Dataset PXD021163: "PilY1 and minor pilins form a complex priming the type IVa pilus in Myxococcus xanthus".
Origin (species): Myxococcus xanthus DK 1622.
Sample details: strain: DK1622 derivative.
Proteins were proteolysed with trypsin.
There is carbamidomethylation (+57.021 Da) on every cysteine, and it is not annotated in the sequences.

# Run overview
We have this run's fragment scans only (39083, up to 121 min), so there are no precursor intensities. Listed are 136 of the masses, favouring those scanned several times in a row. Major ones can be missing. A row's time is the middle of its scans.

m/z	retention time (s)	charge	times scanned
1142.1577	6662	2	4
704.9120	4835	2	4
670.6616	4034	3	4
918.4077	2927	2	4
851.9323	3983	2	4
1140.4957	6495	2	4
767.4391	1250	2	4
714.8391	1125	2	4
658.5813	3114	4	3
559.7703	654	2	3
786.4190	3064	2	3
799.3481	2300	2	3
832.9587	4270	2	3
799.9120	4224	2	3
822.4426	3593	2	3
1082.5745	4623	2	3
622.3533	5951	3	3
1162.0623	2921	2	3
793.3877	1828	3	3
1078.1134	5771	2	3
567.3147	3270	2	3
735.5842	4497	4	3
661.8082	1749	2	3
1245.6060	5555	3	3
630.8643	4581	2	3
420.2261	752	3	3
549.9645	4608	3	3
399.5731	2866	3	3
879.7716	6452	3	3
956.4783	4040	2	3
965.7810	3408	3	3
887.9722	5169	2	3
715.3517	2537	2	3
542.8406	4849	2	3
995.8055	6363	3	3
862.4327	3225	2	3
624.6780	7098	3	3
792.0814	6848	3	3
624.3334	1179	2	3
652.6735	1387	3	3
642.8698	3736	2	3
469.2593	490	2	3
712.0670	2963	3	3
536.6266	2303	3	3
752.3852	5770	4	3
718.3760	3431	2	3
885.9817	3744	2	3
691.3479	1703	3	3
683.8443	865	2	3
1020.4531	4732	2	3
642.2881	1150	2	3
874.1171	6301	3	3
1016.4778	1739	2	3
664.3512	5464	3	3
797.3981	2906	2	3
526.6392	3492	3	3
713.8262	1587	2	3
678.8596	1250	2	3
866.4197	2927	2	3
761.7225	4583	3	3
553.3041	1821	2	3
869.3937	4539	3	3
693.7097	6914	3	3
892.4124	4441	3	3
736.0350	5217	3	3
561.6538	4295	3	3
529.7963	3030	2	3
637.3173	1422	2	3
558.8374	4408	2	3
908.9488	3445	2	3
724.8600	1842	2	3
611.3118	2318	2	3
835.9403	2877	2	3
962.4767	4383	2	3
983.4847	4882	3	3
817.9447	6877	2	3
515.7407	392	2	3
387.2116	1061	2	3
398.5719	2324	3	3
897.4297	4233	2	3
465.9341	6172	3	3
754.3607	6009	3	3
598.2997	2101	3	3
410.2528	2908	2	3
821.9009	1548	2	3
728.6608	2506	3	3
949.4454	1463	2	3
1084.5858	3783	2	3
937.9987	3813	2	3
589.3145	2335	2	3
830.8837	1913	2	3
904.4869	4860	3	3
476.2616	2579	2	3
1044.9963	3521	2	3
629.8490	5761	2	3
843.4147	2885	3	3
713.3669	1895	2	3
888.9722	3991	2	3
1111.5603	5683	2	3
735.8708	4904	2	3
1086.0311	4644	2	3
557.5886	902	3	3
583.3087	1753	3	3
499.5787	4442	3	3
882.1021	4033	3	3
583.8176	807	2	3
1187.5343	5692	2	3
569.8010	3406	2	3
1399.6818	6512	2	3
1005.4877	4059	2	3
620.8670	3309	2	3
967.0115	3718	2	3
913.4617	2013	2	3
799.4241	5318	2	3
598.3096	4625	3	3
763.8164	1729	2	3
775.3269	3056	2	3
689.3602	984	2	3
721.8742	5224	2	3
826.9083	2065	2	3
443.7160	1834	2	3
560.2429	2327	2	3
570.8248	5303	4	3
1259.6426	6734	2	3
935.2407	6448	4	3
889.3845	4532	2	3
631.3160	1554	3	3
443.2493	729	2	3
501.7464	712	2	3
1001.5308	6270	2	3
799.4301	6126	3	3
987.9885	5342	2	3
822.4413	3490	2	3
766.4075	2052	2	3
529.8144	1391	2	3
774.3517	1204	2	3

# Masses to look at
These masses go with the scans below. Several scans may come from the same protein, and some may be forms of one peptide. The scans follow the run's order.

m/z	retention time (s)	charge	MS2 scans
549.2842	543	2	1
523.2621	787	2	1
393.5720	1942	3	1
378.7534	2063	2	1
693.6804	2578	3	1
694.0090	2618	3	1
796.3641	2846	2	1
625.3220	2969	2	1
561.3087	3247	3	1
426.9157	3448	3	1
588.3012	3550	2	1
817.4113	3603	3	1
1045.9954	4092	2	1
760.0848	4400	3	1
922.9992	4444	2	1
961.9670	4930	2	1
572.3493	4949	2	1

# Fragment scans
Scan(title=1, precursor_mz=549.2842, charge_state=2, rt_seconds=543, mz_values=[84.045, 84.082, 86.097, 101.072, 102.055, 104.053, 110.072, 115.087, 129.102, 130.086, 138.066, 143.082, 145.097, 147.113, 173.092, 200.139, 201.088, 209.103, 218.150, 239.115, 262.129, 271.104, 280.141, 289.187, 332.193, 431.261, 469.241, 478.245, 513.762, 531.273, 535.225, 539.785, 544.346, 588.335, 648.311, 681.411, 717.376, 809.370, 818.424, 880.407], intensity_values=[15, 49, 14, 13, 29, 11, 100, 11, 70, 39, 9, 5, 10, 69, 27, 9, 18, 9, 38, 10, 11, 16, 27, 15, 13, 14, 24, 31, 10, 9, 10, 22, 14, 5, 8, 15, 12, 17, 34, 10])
Ion assignments: 147.11 is y1 +K, 218.15 is y2 +A, 289.19 is y3 +A, 588.34 is y6 +GLE, 717.38 is y7 +E, 818.42 is y8 +T, 478.25 is y9++ +H, 513.76 is y10++ +A, 143.08 is b2 +AA, 280.14 is b3 +H, 809.37 is b8, 880.41 is b9 +A, 129.10 is y1-H2O, 130.09 is y1-NH3, 200.14 is y2-H2O, 469.24 is y9-H2O++, 262.13 is b3-H2O, 115.09 is a2, 173.09 is internal EA-CO, 201.09 is internal EA, 209.10 is internal AH, 239.12 is internal HT, 84.05 is imm(E-H2O), 84.08 is imm(K-NH3), 86.10 is imm(L/I), 102.06 is imm(E), 110.07 is imm(H)
ID: AAHTEGLEAAK
Estimated probability: 0.99
Source protein: Tryptophan synthase alpha chain (trpA, Q1CZH2)

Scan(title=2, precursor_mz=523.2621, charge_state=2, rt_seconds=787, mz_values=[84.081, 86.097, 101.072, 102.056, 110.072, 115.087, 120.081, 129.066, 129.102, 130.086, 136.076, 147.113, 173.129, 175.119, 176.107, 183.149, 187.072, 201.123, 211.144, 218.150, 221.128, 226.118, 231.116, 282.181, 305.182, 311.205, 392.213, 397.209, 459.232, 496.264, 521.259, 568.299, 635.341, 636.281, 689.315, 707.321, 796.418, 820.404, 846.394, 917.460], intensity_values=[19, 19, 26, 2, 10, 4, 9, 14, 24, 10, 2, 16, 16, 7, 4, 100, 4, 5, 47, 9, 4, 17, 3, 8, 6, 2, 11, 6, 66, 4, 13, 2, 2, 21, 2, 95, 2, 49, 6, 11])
Ion assignments: 147.11 is y1 +K, 218.15 is y2 +A, 305.18 is y3 +S, 392.21 is y4 +S, 521.26 is y5 +E, 636.28 is y6 +D, 707.32 is y7 +A, 820.40 is y8 +L, 917.46 is y9 +P, 459.23 is y9++, 129.07 is b2 +GA, 226.12 is b3 +P, 129.10 is y1-H2O, 130.09 is y1-NH3, 201.12 is y2-NH3, 689.32 is y7-H2O, 101.07 is a2, 183.15 is internal PL-CO, 187.07 is internal AD, 211.14 is internal PL, 282.18 is internal APL, 397.21 is internal PLAD, 84.08 is imm(K-NH3), 86.10 is imm(L/I), 102.06 is imm(E)
ID: GAPLADESSAK
Estimated probability: 0.99
Source protein: Uncharacterized protein (MXAN_1493, Q1DC78)

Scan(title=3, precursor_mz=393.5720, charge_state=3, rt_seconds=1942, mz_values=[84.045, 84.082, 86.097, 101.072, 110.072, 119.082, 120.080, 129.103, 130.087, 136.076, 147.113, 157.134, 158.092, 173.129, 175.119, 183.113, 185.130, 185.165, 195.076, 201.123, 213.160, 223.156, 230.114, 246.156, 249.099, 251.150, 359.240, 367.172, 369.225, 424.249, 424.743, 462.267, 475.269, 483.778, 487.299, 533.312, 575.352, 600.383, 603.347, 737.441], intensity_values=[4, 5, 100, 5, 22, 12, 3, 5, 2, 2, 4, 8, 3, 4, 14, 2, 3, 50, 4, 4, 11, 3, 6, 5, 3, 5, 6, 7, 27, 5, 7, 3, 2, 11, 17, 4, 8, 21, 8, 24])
Ion assignments: 175.12 is y1 +R, 246.16 is y2 +A, 359.24 is y3 +L, 487.30 is y4 +Q, 600.38 is y5 +L, 737.44 is y6 +H, 369.23 is y6++, 483.78 is y8++ +TQ, 533.31 is y9++ +V, 213.16 is b2 +LV, 158.09 is y1-NH3, 424.74 is y7-NH3++, 475.27 is y8-NH3++, 185.17 is a2, 157.13 is internal LA-CO, 173.13 is internal VT-CO, 183.11 is internal VT-H2O, 185.13 is internal LA, 201.12 is internal VT, 223.16 is internal HL-CO, 230.11 is internal TQ, 251.15 is internal HL, 367.17 is internal TQH, 84.05 is imm(Q-NH3), 86.10 is imm(L/I), 101.07 is imm(Q), 110.07 is imm(H)
ID: LVTQHLQLAR
Estimated probability: 0.99
Source protein: Conserved domain protein (MXAN_2716, Q1D8U0)

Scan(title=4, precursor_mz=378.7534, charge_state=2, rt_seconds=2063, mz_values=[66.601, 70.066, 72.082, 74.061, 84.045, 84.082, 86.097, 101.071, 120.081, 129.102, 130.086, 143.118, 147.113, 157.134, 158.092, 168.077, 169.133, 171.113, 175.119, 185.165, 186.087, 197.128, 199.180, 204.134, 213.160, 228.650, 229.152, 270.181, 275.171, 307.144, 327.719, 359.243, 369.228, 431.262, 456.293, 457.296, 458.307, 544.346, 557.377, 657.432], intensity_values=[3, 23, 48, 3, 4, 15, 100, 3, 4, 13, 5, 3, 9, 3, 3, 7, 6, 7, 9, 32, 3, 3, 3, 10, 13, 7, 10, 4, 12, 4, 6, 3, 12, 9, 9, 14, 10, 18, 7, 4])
Ion assignments: 147.11 is y1 +K, 204.13 is y2 +G, 275.17 is y3 +A, 431.26 is y5 +GV, 544.35 is y6 +L, 657.43 is y7 +L, 213.16 is b2 +VL, 129.10 is y1-H2O, 130.09 is y1-NH3, 185.17 is a2, 143.12 is internal LG-CO, 171.11 is internal LG, 270.18 is internal LGV, 72.08 is imm(V), 84.08 is imm(K-NH3), 86.10 is imm(L/I)
ID: VLLGVAGK
Estimated probability: 0.99
Source protein: Acyl-CoA oxidase/dehydrogenase middle domain-containing protein (MXAN_2379, Q1D9S4)

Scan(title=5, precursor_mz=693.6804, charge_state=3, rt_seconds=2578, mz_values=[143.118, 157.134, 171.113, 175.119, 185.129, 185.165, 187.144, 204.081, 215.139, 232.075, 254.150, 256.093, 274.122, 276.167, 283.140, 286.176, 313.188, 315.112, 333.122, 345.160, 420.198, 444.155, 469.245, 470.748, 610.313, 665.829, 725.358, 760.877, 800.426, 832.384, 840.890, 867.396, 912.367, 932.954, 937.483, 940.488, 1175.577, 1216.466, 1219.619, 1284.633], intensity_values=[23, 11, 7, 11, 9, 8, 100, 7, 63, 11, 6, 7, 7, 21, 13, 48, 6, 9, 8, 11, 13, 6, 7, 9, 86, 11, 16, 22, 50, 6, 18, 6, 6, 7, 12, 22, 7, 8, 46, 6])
Ion assignments: 175.12 is y1 +R, 276.17 is y2 +T, 800.43 is y7, 937.48 is y8 +H, 469.25 is y8++, 1219.62 is y12, 610.31 is y12++, 725.36 is y14++ +TE, 760.88 is y15++ +A, 840.89 is y16++ +C, 932.95 is y18++ +AL, 215.14 is b2 +TI, 286.18 is b3 +A, 665.83 is y13-H2O++, 832.38 is y16-NH3++, 187.14 is a2, 157.13 is internal IA-CO, 185.13 is internal IA, 204.08 is internal CA-CO, 232.08 is internal CA, 274.12 is internal LC, 283.14 is internal PNA, 315.11 is internal CAT-H2O, 333.12 is internal CAT, 345.16 is internal ALC, 420.20 is internal AHPN
ID: TIALCATEPGGAHPNAIETR
Estimated probability: 0.99
Source protein: Acyl-CoA oxidase/dehydrogenase middle domain-containing protein (MXAN_2379, Q1D9S4)

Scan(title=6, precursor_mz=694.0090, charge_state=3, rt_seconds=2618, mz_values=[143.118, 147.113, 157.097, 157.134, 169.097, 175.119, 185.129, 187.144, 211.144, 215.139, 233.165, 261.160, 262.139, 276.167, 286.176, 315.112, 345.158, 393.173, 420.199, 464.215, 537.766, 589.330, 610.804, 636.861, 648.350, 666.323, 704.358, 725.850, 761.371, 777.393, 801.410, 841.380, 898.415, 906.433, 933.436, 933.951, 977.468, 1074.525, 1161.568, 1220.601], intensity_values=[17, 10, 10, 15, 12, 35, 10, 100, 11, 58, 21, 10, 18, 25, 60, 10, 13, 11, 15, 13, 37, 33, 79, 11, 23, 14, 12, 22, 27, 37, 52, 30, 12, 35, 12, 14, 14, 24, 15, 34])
Against scan 5, this peptide measures about 0.99 Da heavier. The peaks in common include scan 5's b2, b3, y1 and y2. Moved by the same mass, divided by the ion's charge: that scan's y7 to 801.41, y12 to 1220.60, y12++ to 610.80, y14++ to 725.85, y15++ to 761.37.
Ion assignments: 175.12 is y1 +R, 276.17 is y2 +T, 589.33 is y5 +AIE, 704.36 is y6 +N[Deamidated], 801.41 is y7 +P, 1220.60 is y12, 610.80 is y12++, 725.85 is y14++ +TE, 761.37 is y15++ +A, 841.38 is y16++ +C, 933.44 is y18++ +AL, 215.14 is b2 +TI, 286.18 is b3 +A, 666.32 is y13-H2O++, 187.14 is a2, 157.13 is internal IA-CO, 185.13 is internal IA, 345.16 is internal ALC, 420.20 is internal PGGAH
ID: TIALCATEPGGAHPN[Deamidated]AIETR
Estimated probability: 0.99
Source protein: Acyl-CoA oxidase/dehydrogenase middle domain-containing protein (MXAN_2379, Q1D9S4)

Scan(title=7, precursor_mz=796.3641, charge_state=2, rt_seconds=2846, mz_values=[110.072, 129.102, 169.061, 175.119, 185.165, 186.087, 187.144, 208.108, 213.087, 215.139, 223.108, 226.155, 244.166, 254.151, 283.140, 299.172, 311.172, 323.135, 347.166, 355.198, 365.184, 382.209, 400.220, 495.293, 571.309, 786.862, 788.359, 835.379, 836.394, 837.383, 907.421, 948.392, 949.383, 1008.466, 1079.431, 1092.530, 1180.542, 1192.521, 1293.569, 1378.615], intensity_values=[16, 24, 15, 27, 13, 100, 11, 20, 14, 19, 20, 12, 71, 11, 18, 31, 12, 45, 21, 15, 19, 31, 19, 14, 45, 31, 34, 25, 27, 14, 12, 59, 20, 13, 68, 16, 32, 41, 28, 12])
Ion assignments: 244.17 is y2 +PK, 571.31 is y5 +PTE, 788.36 is y7 +GC, 948.39 is y8 +C, 1079.43 is y9 +M, 1192.52 is y10 +L, 1293.57 is y11 +T, 186.09 is b2 +AN, 299.17 is b3 +L, 400.22 is b4 +T, 129.10 is y1-H2O, 226.16 is y2-H2O, 355.20 is y3-H2O, 169.06 is b2-NH3, 382.21 is b4-H2O, 495.29 is b5-H2O, 187.14 is internal LT-CO, 215.14 is internal LT
ID: ANLTLMCGCPTEPK
Estimated probability: 0.90
Source protein: Uncharacterized protein (MXAN_1493, Q1DC78)

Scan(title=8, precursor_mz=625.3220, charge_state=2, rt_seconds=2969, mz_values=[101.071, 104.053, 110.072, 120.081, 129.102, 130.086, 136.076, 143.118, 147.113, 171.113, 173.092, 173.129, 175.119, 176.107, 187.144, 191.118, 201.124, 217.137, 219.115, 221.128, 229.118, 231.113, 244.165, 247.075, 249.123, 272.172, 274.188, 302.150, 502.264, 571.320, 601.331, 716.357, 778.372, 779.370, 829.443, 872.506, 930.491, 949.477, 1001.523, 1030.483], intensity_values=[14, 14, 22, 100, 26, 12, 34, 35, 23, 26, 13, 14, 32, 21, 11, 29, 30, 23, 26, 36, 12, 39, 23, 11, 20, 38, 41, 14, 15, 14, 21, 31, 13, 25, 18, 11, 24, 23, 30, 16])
Ion assignments: 175.12 is y1 +R, 272.17 is y2 +P, 502.26 is y4 +TE, 601.33 is y5 +V, 716.36 is y6 +D, 829.44 is y7 +L, 930.49 is y8 +T, 1001.52 is y9 +A, 249.12 is b2 +FT, 231.11 is b2-H2O, 302.15 is b3-H2O, 221.13 is a2, 173.09 is internal TA, 173.13 is internal VT-CO, 201.12 is internal VT, 229.12 is internal LD, 120.08 is imm(F)
ID: FTATLDVTEPR
Estimated probability: 0.90
Source protein: Uncharacterized protein (MXAN_1493, Q1DC78)

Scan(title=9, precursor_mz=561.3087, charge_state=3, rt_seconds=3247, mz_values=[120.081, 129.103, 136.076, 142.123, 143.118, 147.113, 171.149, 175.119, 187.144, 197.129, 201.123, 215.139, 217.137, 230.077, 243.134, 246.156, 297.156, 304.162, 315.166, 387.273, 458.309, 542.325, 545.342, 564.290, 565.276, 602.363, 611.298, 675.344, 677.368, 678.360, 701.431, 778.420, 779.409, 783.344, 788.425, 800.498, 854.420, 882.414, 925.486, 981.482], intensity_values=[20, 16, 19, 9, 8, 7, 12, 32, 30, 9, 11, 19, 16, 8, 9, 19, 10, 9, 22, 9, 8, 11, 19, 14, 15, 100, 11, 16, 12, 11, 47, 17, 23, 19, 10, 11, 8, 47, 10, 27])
Ion assignments: 175.12 is y1 +R, 387.27 is y3 +LV, 458.31 is y4 +A, 545.34 is y5 +S, 602.36 is y6 +G, 701.43 is y7 +V, 800.50 is y8 +V, 611.30 is b6, 783.34 is b8 +DG, 882.41 is b9 +V, 981.48 is b10 +V, 217.14 is a2, 854.42 is a9, 201.12 is internal LS, 315.17 is internal VGSA
ID: MLSAHADGVVVGSALVR
Estimated probability: 0.99
Source protein: Tryptophan synthase alpha chain (trpA, Q1CZH2)

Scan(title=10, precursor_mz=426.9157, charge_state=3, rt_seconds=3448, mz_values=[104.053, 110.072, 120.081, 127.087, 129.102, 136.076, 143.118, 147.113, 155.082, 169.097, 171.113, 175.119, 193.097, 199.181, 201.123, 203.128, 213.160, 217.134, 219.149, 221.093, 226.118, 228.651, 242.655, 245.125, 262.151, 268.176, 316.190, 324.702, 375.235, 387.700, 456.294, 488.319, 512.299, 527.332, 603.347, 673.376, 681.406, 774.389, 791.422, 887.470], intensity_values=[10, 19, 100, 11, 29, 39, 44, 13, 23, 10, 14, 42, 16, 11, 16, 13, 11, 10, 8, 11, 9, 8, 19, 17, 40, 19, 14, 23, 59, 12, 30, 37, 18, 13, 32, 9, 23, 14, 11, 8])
Ion assignments: 175.12 is y1 +R, 262.15 is y2 +S, 375.24 is y3 +L, 488.32 is y4 +L, 603.35 is y5 +D, 791.42 is b6, 245.13 is y2-NH3, 268.18 is b2-NH3, 512.30 is b4-NH3, 774.39 is b6-NH3, 387.70 is b6-NH3++, 887.47 is b7-NH3, 201.12 is internal LS, 120.08 is imm(F)
ID: KRPFFDLLSR
Estimated probability: 0.99
Source protein: Trans-aconitate methyltransferase (tam, Q1CXU7)

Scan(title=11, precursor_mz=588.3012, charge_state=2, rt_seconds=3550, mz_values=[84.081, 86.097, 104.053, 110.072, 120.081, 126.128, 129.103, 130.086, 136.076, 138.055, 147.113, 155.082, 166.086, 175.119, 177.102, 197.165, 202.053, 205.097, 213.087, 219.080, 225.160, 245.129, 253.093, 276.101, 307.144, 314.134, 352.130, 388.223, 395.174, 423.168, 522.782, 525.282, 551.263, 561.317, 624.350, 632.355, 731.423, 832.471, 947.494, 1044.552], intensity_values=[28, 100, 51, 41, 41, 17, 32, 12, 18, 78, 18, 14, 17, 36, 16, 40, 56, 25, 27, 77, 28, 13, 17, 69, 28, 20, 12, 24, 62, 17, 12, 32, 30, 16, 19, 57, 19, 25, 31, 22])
Ion assignments: 175.12 is y1 +R, 561.32 is y4 +LLC, 632.36 is y5 +A, 731.42 is y6 +V, 832.47 is y7 +T, 947.49 is y8 +D, 1044.55 is y9 +P, 522.78 is y9++, 314.13 is internal PDT, 86.10 is imm(L/I), 104.05 is imm(M)
ID: MPDTVALLCR
Estimated probability: 0.99
Source protein: Carboxylate--amine ligase (MXAN_2939, Q1D874)

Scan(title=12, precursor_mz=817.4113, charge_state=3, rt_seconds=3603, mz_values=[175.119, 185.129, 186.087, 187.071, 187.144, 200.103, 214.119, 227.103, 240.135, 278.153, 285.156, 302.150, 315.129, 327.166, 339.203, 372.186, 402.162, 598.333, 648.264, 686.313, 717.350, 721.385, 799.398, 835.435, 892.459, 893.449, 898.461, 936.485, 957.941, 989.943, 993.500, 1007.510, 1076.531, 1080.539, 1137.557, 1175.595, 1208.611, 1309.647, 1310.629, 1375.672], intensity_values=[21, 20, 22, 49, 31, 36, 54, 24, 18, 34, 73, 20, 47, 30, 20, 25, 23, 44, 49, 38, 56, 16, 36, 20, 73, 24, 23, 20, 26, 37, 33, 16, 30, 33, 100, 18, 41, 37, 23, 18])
Ion assignments: 278.15 is y2 +MK, 721.39 is y6, 835.44 is y7 +N, 892.46 is y8 +G, 993.50 is y9 +T, 1080.54 is y10 +S, 1137.56 is y11 +G, 1208.61 is y12 +A, 1309.65 is y13 +T, 187.07 is b2 +DA, 315.13 is b3 +Q, 402.16 is b4 +S, 686.31 is b7 +GQV, 799.40 is b8 +L, 898.46 is b9 +V, 186.09 is internal GQ, 200.10 is internal AQ, 285.16 is internal GQV, 372.19 is internal SGQV
ID: DAQSGQVLVSGVTAGSTGNTQTLMK
Estimated probability: 0.99
Source protein: Uncharacterized protein (MXAN_1493, Q1DC78)

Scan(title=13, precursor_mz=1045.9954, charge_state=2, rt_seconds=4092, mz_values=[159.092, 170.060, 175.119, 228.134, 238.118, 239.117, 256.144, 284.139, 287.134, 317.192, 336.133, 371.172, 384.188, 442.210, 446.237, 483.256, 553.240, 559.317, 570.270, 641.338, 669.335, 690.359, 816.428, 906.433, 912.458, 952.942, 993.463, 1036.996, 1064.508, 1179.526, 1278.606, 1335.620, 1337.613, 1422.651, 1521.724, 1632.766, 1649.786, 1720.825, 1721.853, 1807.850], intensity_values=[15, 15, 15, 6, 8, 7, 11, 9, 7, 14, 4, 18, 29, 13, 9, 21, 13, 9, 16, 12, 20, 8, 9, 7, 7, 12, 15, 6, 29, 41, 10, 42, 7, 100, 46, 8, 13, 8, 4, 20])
Ion assignments: 175.12 is y1 +R, 317.19 is y3 +AA, 446.24 is y4 +E, 559.32 is y5 +I, 690.36 is y6 +M, 906.43 is y8 +SE, 993.46 is y9 +S, 1064.51 is y10 +A, 1179.53 is y11 +D, 1278.61 is y12 +V, 1335.62 is y13 +G, 1422.65 is y14 +S, 1521.72 is y15 +V, 1649.79 is y16 +Q, 1720.83 is y17 +A, 1807.85 is y18 +S, 952.94 is y19++ +P, 284.14 is b2 +WP, 371.17 is b3 +S, 442.21 is b4 +A, 570.27 is b5 +Q, 669.34 is b6 +V, 912.46 is b9 +SGV, 1632.77 is y16-NH3, 553.24 is b5-NH3, 256.14 is a2, 641.34 is a6, 1037.00 is p-H2O++, 228.13 is internal QV, 287.13 is internal SAQ, 384.19 is internal PSAQ, 483.26 is internal PSAQV, 159.09 is imm(W)
ID: WPSAQVSGVDASSEMIEAAR
Estimated probability: 0.99
Source protein: Trans-aconitate methyltransferase (tam, Q1CXU7)

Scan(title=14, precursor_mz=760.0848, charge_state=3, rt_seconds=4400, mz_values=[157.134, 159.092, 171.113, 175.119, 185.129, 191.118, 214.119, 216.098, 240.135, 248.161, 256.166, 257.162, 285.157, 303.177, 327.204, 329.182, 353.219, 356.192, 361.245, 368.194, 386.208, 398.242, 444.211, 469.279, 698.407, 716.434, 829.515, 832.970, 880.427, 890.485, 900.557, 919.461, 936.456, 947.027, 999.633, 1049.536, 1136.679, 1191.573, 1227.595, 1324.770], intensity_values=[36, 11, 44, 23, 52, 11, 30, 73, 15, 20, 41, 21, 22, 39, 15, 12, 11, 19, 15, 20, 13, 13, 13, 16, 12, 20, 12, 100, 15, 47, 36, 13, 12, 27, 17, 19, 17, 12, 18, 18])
Ion assignments: 248.16 is y2 +TK, 361.25 is y3 +L, 716.43 is y8, 829.52 is y9 +L, 900.56 is y10 +A, 999.63 is y11 +V, 1136.68 is y12 +H, 1324.77 is y14 +ST, 698.41 is y15++ +A, 832.97 is y18++ +PTA, 890.49 is y19++ +D, 947.03 is y20++ +L, 171.11 is b2 +GL, 386.21 is b4 +SQ, 240.14 is b3-H2O, 368.19 is b4-H2O, 157.13 is internal AL-CO, 185.13 is internal AL, 216.10 is internal SQ, 285.16 is internal LGGG, 329.18 is internal LSQ, 444.21 is internal SQLD
ID: GLSQLDPTAASTHVALGGGLALTK
Estimated probability: 0.99
Source protein: Acyl-CoA oxidase/dehydrogenase middle domain-containing protein (MXAN_2379, Q1D9S4)

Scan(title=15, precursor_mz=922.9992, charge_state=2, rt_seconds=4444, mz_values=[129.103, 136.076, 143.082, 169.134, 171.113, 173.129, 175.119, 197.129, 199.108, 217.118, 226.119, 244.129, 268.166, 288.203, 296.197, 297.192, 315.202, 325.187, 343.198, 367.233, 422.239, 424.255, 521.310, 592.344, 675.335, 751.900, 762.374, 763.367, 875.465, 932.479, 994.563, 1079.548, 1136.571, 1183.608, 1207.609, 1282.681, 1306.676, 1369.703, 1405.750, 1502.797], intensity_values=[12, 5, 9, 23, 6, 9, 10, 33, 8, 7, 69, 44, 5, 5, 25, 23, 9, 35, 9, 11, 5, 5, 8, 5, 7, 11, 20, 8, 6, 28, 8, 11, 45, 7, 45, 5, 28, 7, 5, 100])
Ion assignments: 175.12 is y1 +R, 762.37 is y7, 875.47 is y8 +I, 932.48 is y9 +G, 1079.55 is y10 +F, 1136.57 is y11 +G, 1207.61 is y12 +A, 1306.68 is y13 +V, 1405.75 is y14 +V, 1502.80 is y15 +P, 751.90 is y15++, 143.08 is b2 +AA, 244.13 is b3 +T, 343.20 is b4 +V, 226.12 is b3-H2O, 325.19 is b4-H2O, 422.24 is b5-H2O, 521.31 is b6-H2O, 315.20 is a4, 169.13 is internal VP-CO, 171.11 is internal VA, 197.13 is internal VP, 296.20 is internal VPV, 367.23 is internal PVVA, 424.26 is internal PVVAG
ID: AATVPVVAGFGISTAEQAR
Estimated probability: 0.99
Source protein: Tryptophan synthase alpha chain (trpA, Q1CZH2)

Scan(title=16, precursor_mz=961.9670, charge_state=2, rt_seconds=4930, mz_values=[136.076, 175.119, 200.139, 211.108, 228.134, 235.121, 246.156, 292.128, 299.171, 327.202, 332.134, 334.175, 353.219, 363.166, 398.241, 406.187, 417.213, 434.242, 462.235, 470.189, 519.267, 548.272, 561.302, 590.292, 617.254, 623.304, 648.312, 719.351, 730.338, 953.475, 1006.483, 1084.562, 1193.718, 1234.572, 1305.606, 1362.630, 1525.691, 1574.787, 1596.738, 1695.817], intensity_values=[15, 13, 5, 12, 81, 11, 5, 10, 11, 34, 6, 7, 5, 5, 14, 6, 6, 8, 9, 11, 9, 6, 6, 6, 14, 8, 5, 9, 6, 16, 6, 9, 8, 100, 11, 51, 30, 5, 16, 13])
Ion assignments: 175.12 is y1 +R, 246.16 is y2 +A, 406.19 is y3 +C, 519.27 is y4 +L, 648.31 is y5 +E, 719.35 is y6 +A, 1006.48 is y8 +TW, 1234.57 is y10 +PM, 1305.61 is y11 +A, 1362.63 is y12 +G, 1525.69 is y13 +Y, 1596.74 is y14 +A, 1695.82 is y15 +V, 228.13 is b2 +VQ, 327.20 is b3 +V, 398.24 is b4 +A, 561.30 is b5 +Y, 211.11 is b2-NH3, 200.14 is a2, 292.13 is internal AYG, 299.17 is internal QVA, 334.18 is internal VAY, 363.17 is internal AYGA, 462.24 is internal QVAY, 136.08 is imm(Y)
ID: VQVAYGAPMTWAELCAR
Estimated probability: 0.99
Source protein: Carboxylate--amine ligase (MXAN_2939, Q1D874)

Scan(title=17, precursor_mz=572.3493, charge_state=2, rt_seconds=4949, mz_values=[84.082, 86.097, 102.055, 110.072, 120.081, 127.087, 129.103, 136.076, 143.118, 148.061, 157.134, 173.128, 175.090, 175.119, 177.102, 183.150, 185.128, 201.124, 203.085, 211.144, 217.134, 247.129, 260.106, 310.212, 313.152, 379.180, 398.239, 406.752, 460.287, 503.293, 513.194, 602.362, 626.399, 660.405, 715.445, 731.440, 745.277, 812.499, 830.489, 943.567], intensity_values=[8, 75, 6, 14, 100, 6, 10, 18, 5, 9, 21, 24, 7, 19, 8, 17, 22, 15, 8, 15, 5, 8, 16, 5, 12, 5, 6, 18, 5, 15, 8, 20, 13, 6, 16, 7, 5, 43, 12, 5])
Ion assignments: 175.12 is y1 +R, 503.29 is y5, 602.36 is y6 +V, 715.45 is y7 +L, 812.50 is y8 +P, 406.75 is y8++, 185.13 is b2 +AL, 398.24 is y8-NH3++, 157.13 is a2, 183.15 is internal PL-CO, 211.14 is internal PL, 310.21 is internal PLV, 86.10 is imm(L/I), 120.08 is imm(F)
ID: ALFPLVSAAVR
Estimated probability: 0.99
Source protein: ODP domain-containing protein (MXAN_1784, Q1DBE1)

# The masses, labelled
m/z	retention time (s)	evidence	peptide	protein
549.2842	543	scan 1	AAHTEGLEAAK	trpA
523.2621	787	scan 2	GAPLADESSAK	Uncharacterized protein (Q1DC78)
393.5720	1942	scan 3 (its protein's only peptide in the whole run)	LVTQHLQLAR	Conserved domain protein (Q1D8U0) (rests on one peptide)
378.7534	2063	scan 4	VLLGVAGK	Acyl-CoA oxidase/dehydrogenase middle domain-containing protein (Q1D9S4)
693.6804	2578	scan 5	TIALCATEPGGAHPNAIETR	Acyl-CoA oxidase/dehydrogenase middle domain-containing protein (Q1D9S4)
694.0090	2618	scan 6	TIALCATEPGGAHPN[Deamidated]AIETR	Acyl-CoA oxidase/dehydrogenase middle domain-containing protein (Q1D9S4)
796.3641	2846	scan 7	ANLTLMCGCPTEPK	Uncharacterized protein (Q1DC78)
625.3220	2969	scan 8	FTATLDVTEPR	Uncharacterized protein (Q1DC78)
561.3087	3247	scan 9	MLSAHADGVVVGSALVR	trpA
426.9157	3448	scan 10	KRPFFDLLSR	tam
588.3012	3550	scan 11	MPDTVALLCR	Carboxylate--amine ligase (Q1D874)
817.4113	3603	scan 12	DAQSGQVLVSGVTAGSTGNTQTLMK	Uncharacterized protein (Q1DC78)
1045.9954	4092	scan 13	WPSAQVSGVDASSEMIEAAR	tam
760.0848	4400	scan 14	GLSQLDPTAASTHVALGGGLALTK	Acyl-CoA oxidase/dehydrogenase middle domain-containing protein (Q1D9S4)
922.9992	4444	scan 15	AATVPVVAGFGISTAEQAR	trpA
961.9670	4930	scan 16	VQVAYGAPMTWAELCAR	Carboxylate--amine ligase (Q1D874)
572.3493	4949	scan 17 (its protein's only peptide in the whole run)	ALFPLVSAAVR	ODP domain-containing protein (Q1DBE1) (rests on one peptide)

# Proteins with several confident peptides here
- Scans 1, 9 and 15: 3 peptides of Tryptophan synthase alpha chain (trpA, Q1CZH2). These scans cover residues 205-251 of its 263 residues.
- Scans 2, 7, 8 and 12: 4 peptides of Uncharacterized protein (MXAN_1493, Q1DC78). These scans cover residues 61-85, 91-112 and 182-195 of its 267 residues.
- Scans 4, 5, 6 and 14: 3 peptides of Acyl-CoA oxidase/dehydrogenase middle domain-containing protein (MXAN_2379, Q1D9S4). These scans cover residues 76-95, 235-258 and 285-292 of its 313 residues.
- Scans 10 and 13: 2 peptides of Trans-aconitate methyltransferase (tam, Q1CXU7). These scans cover residues 15-24 and 51-70 of its 255 residues.
- Scans 11 and 16: 2 peptides of Carboxylate--amine ligase (MXAN_2939, Q1D874). These scans cover residues 188-197 and 380-396 of its 490 residues.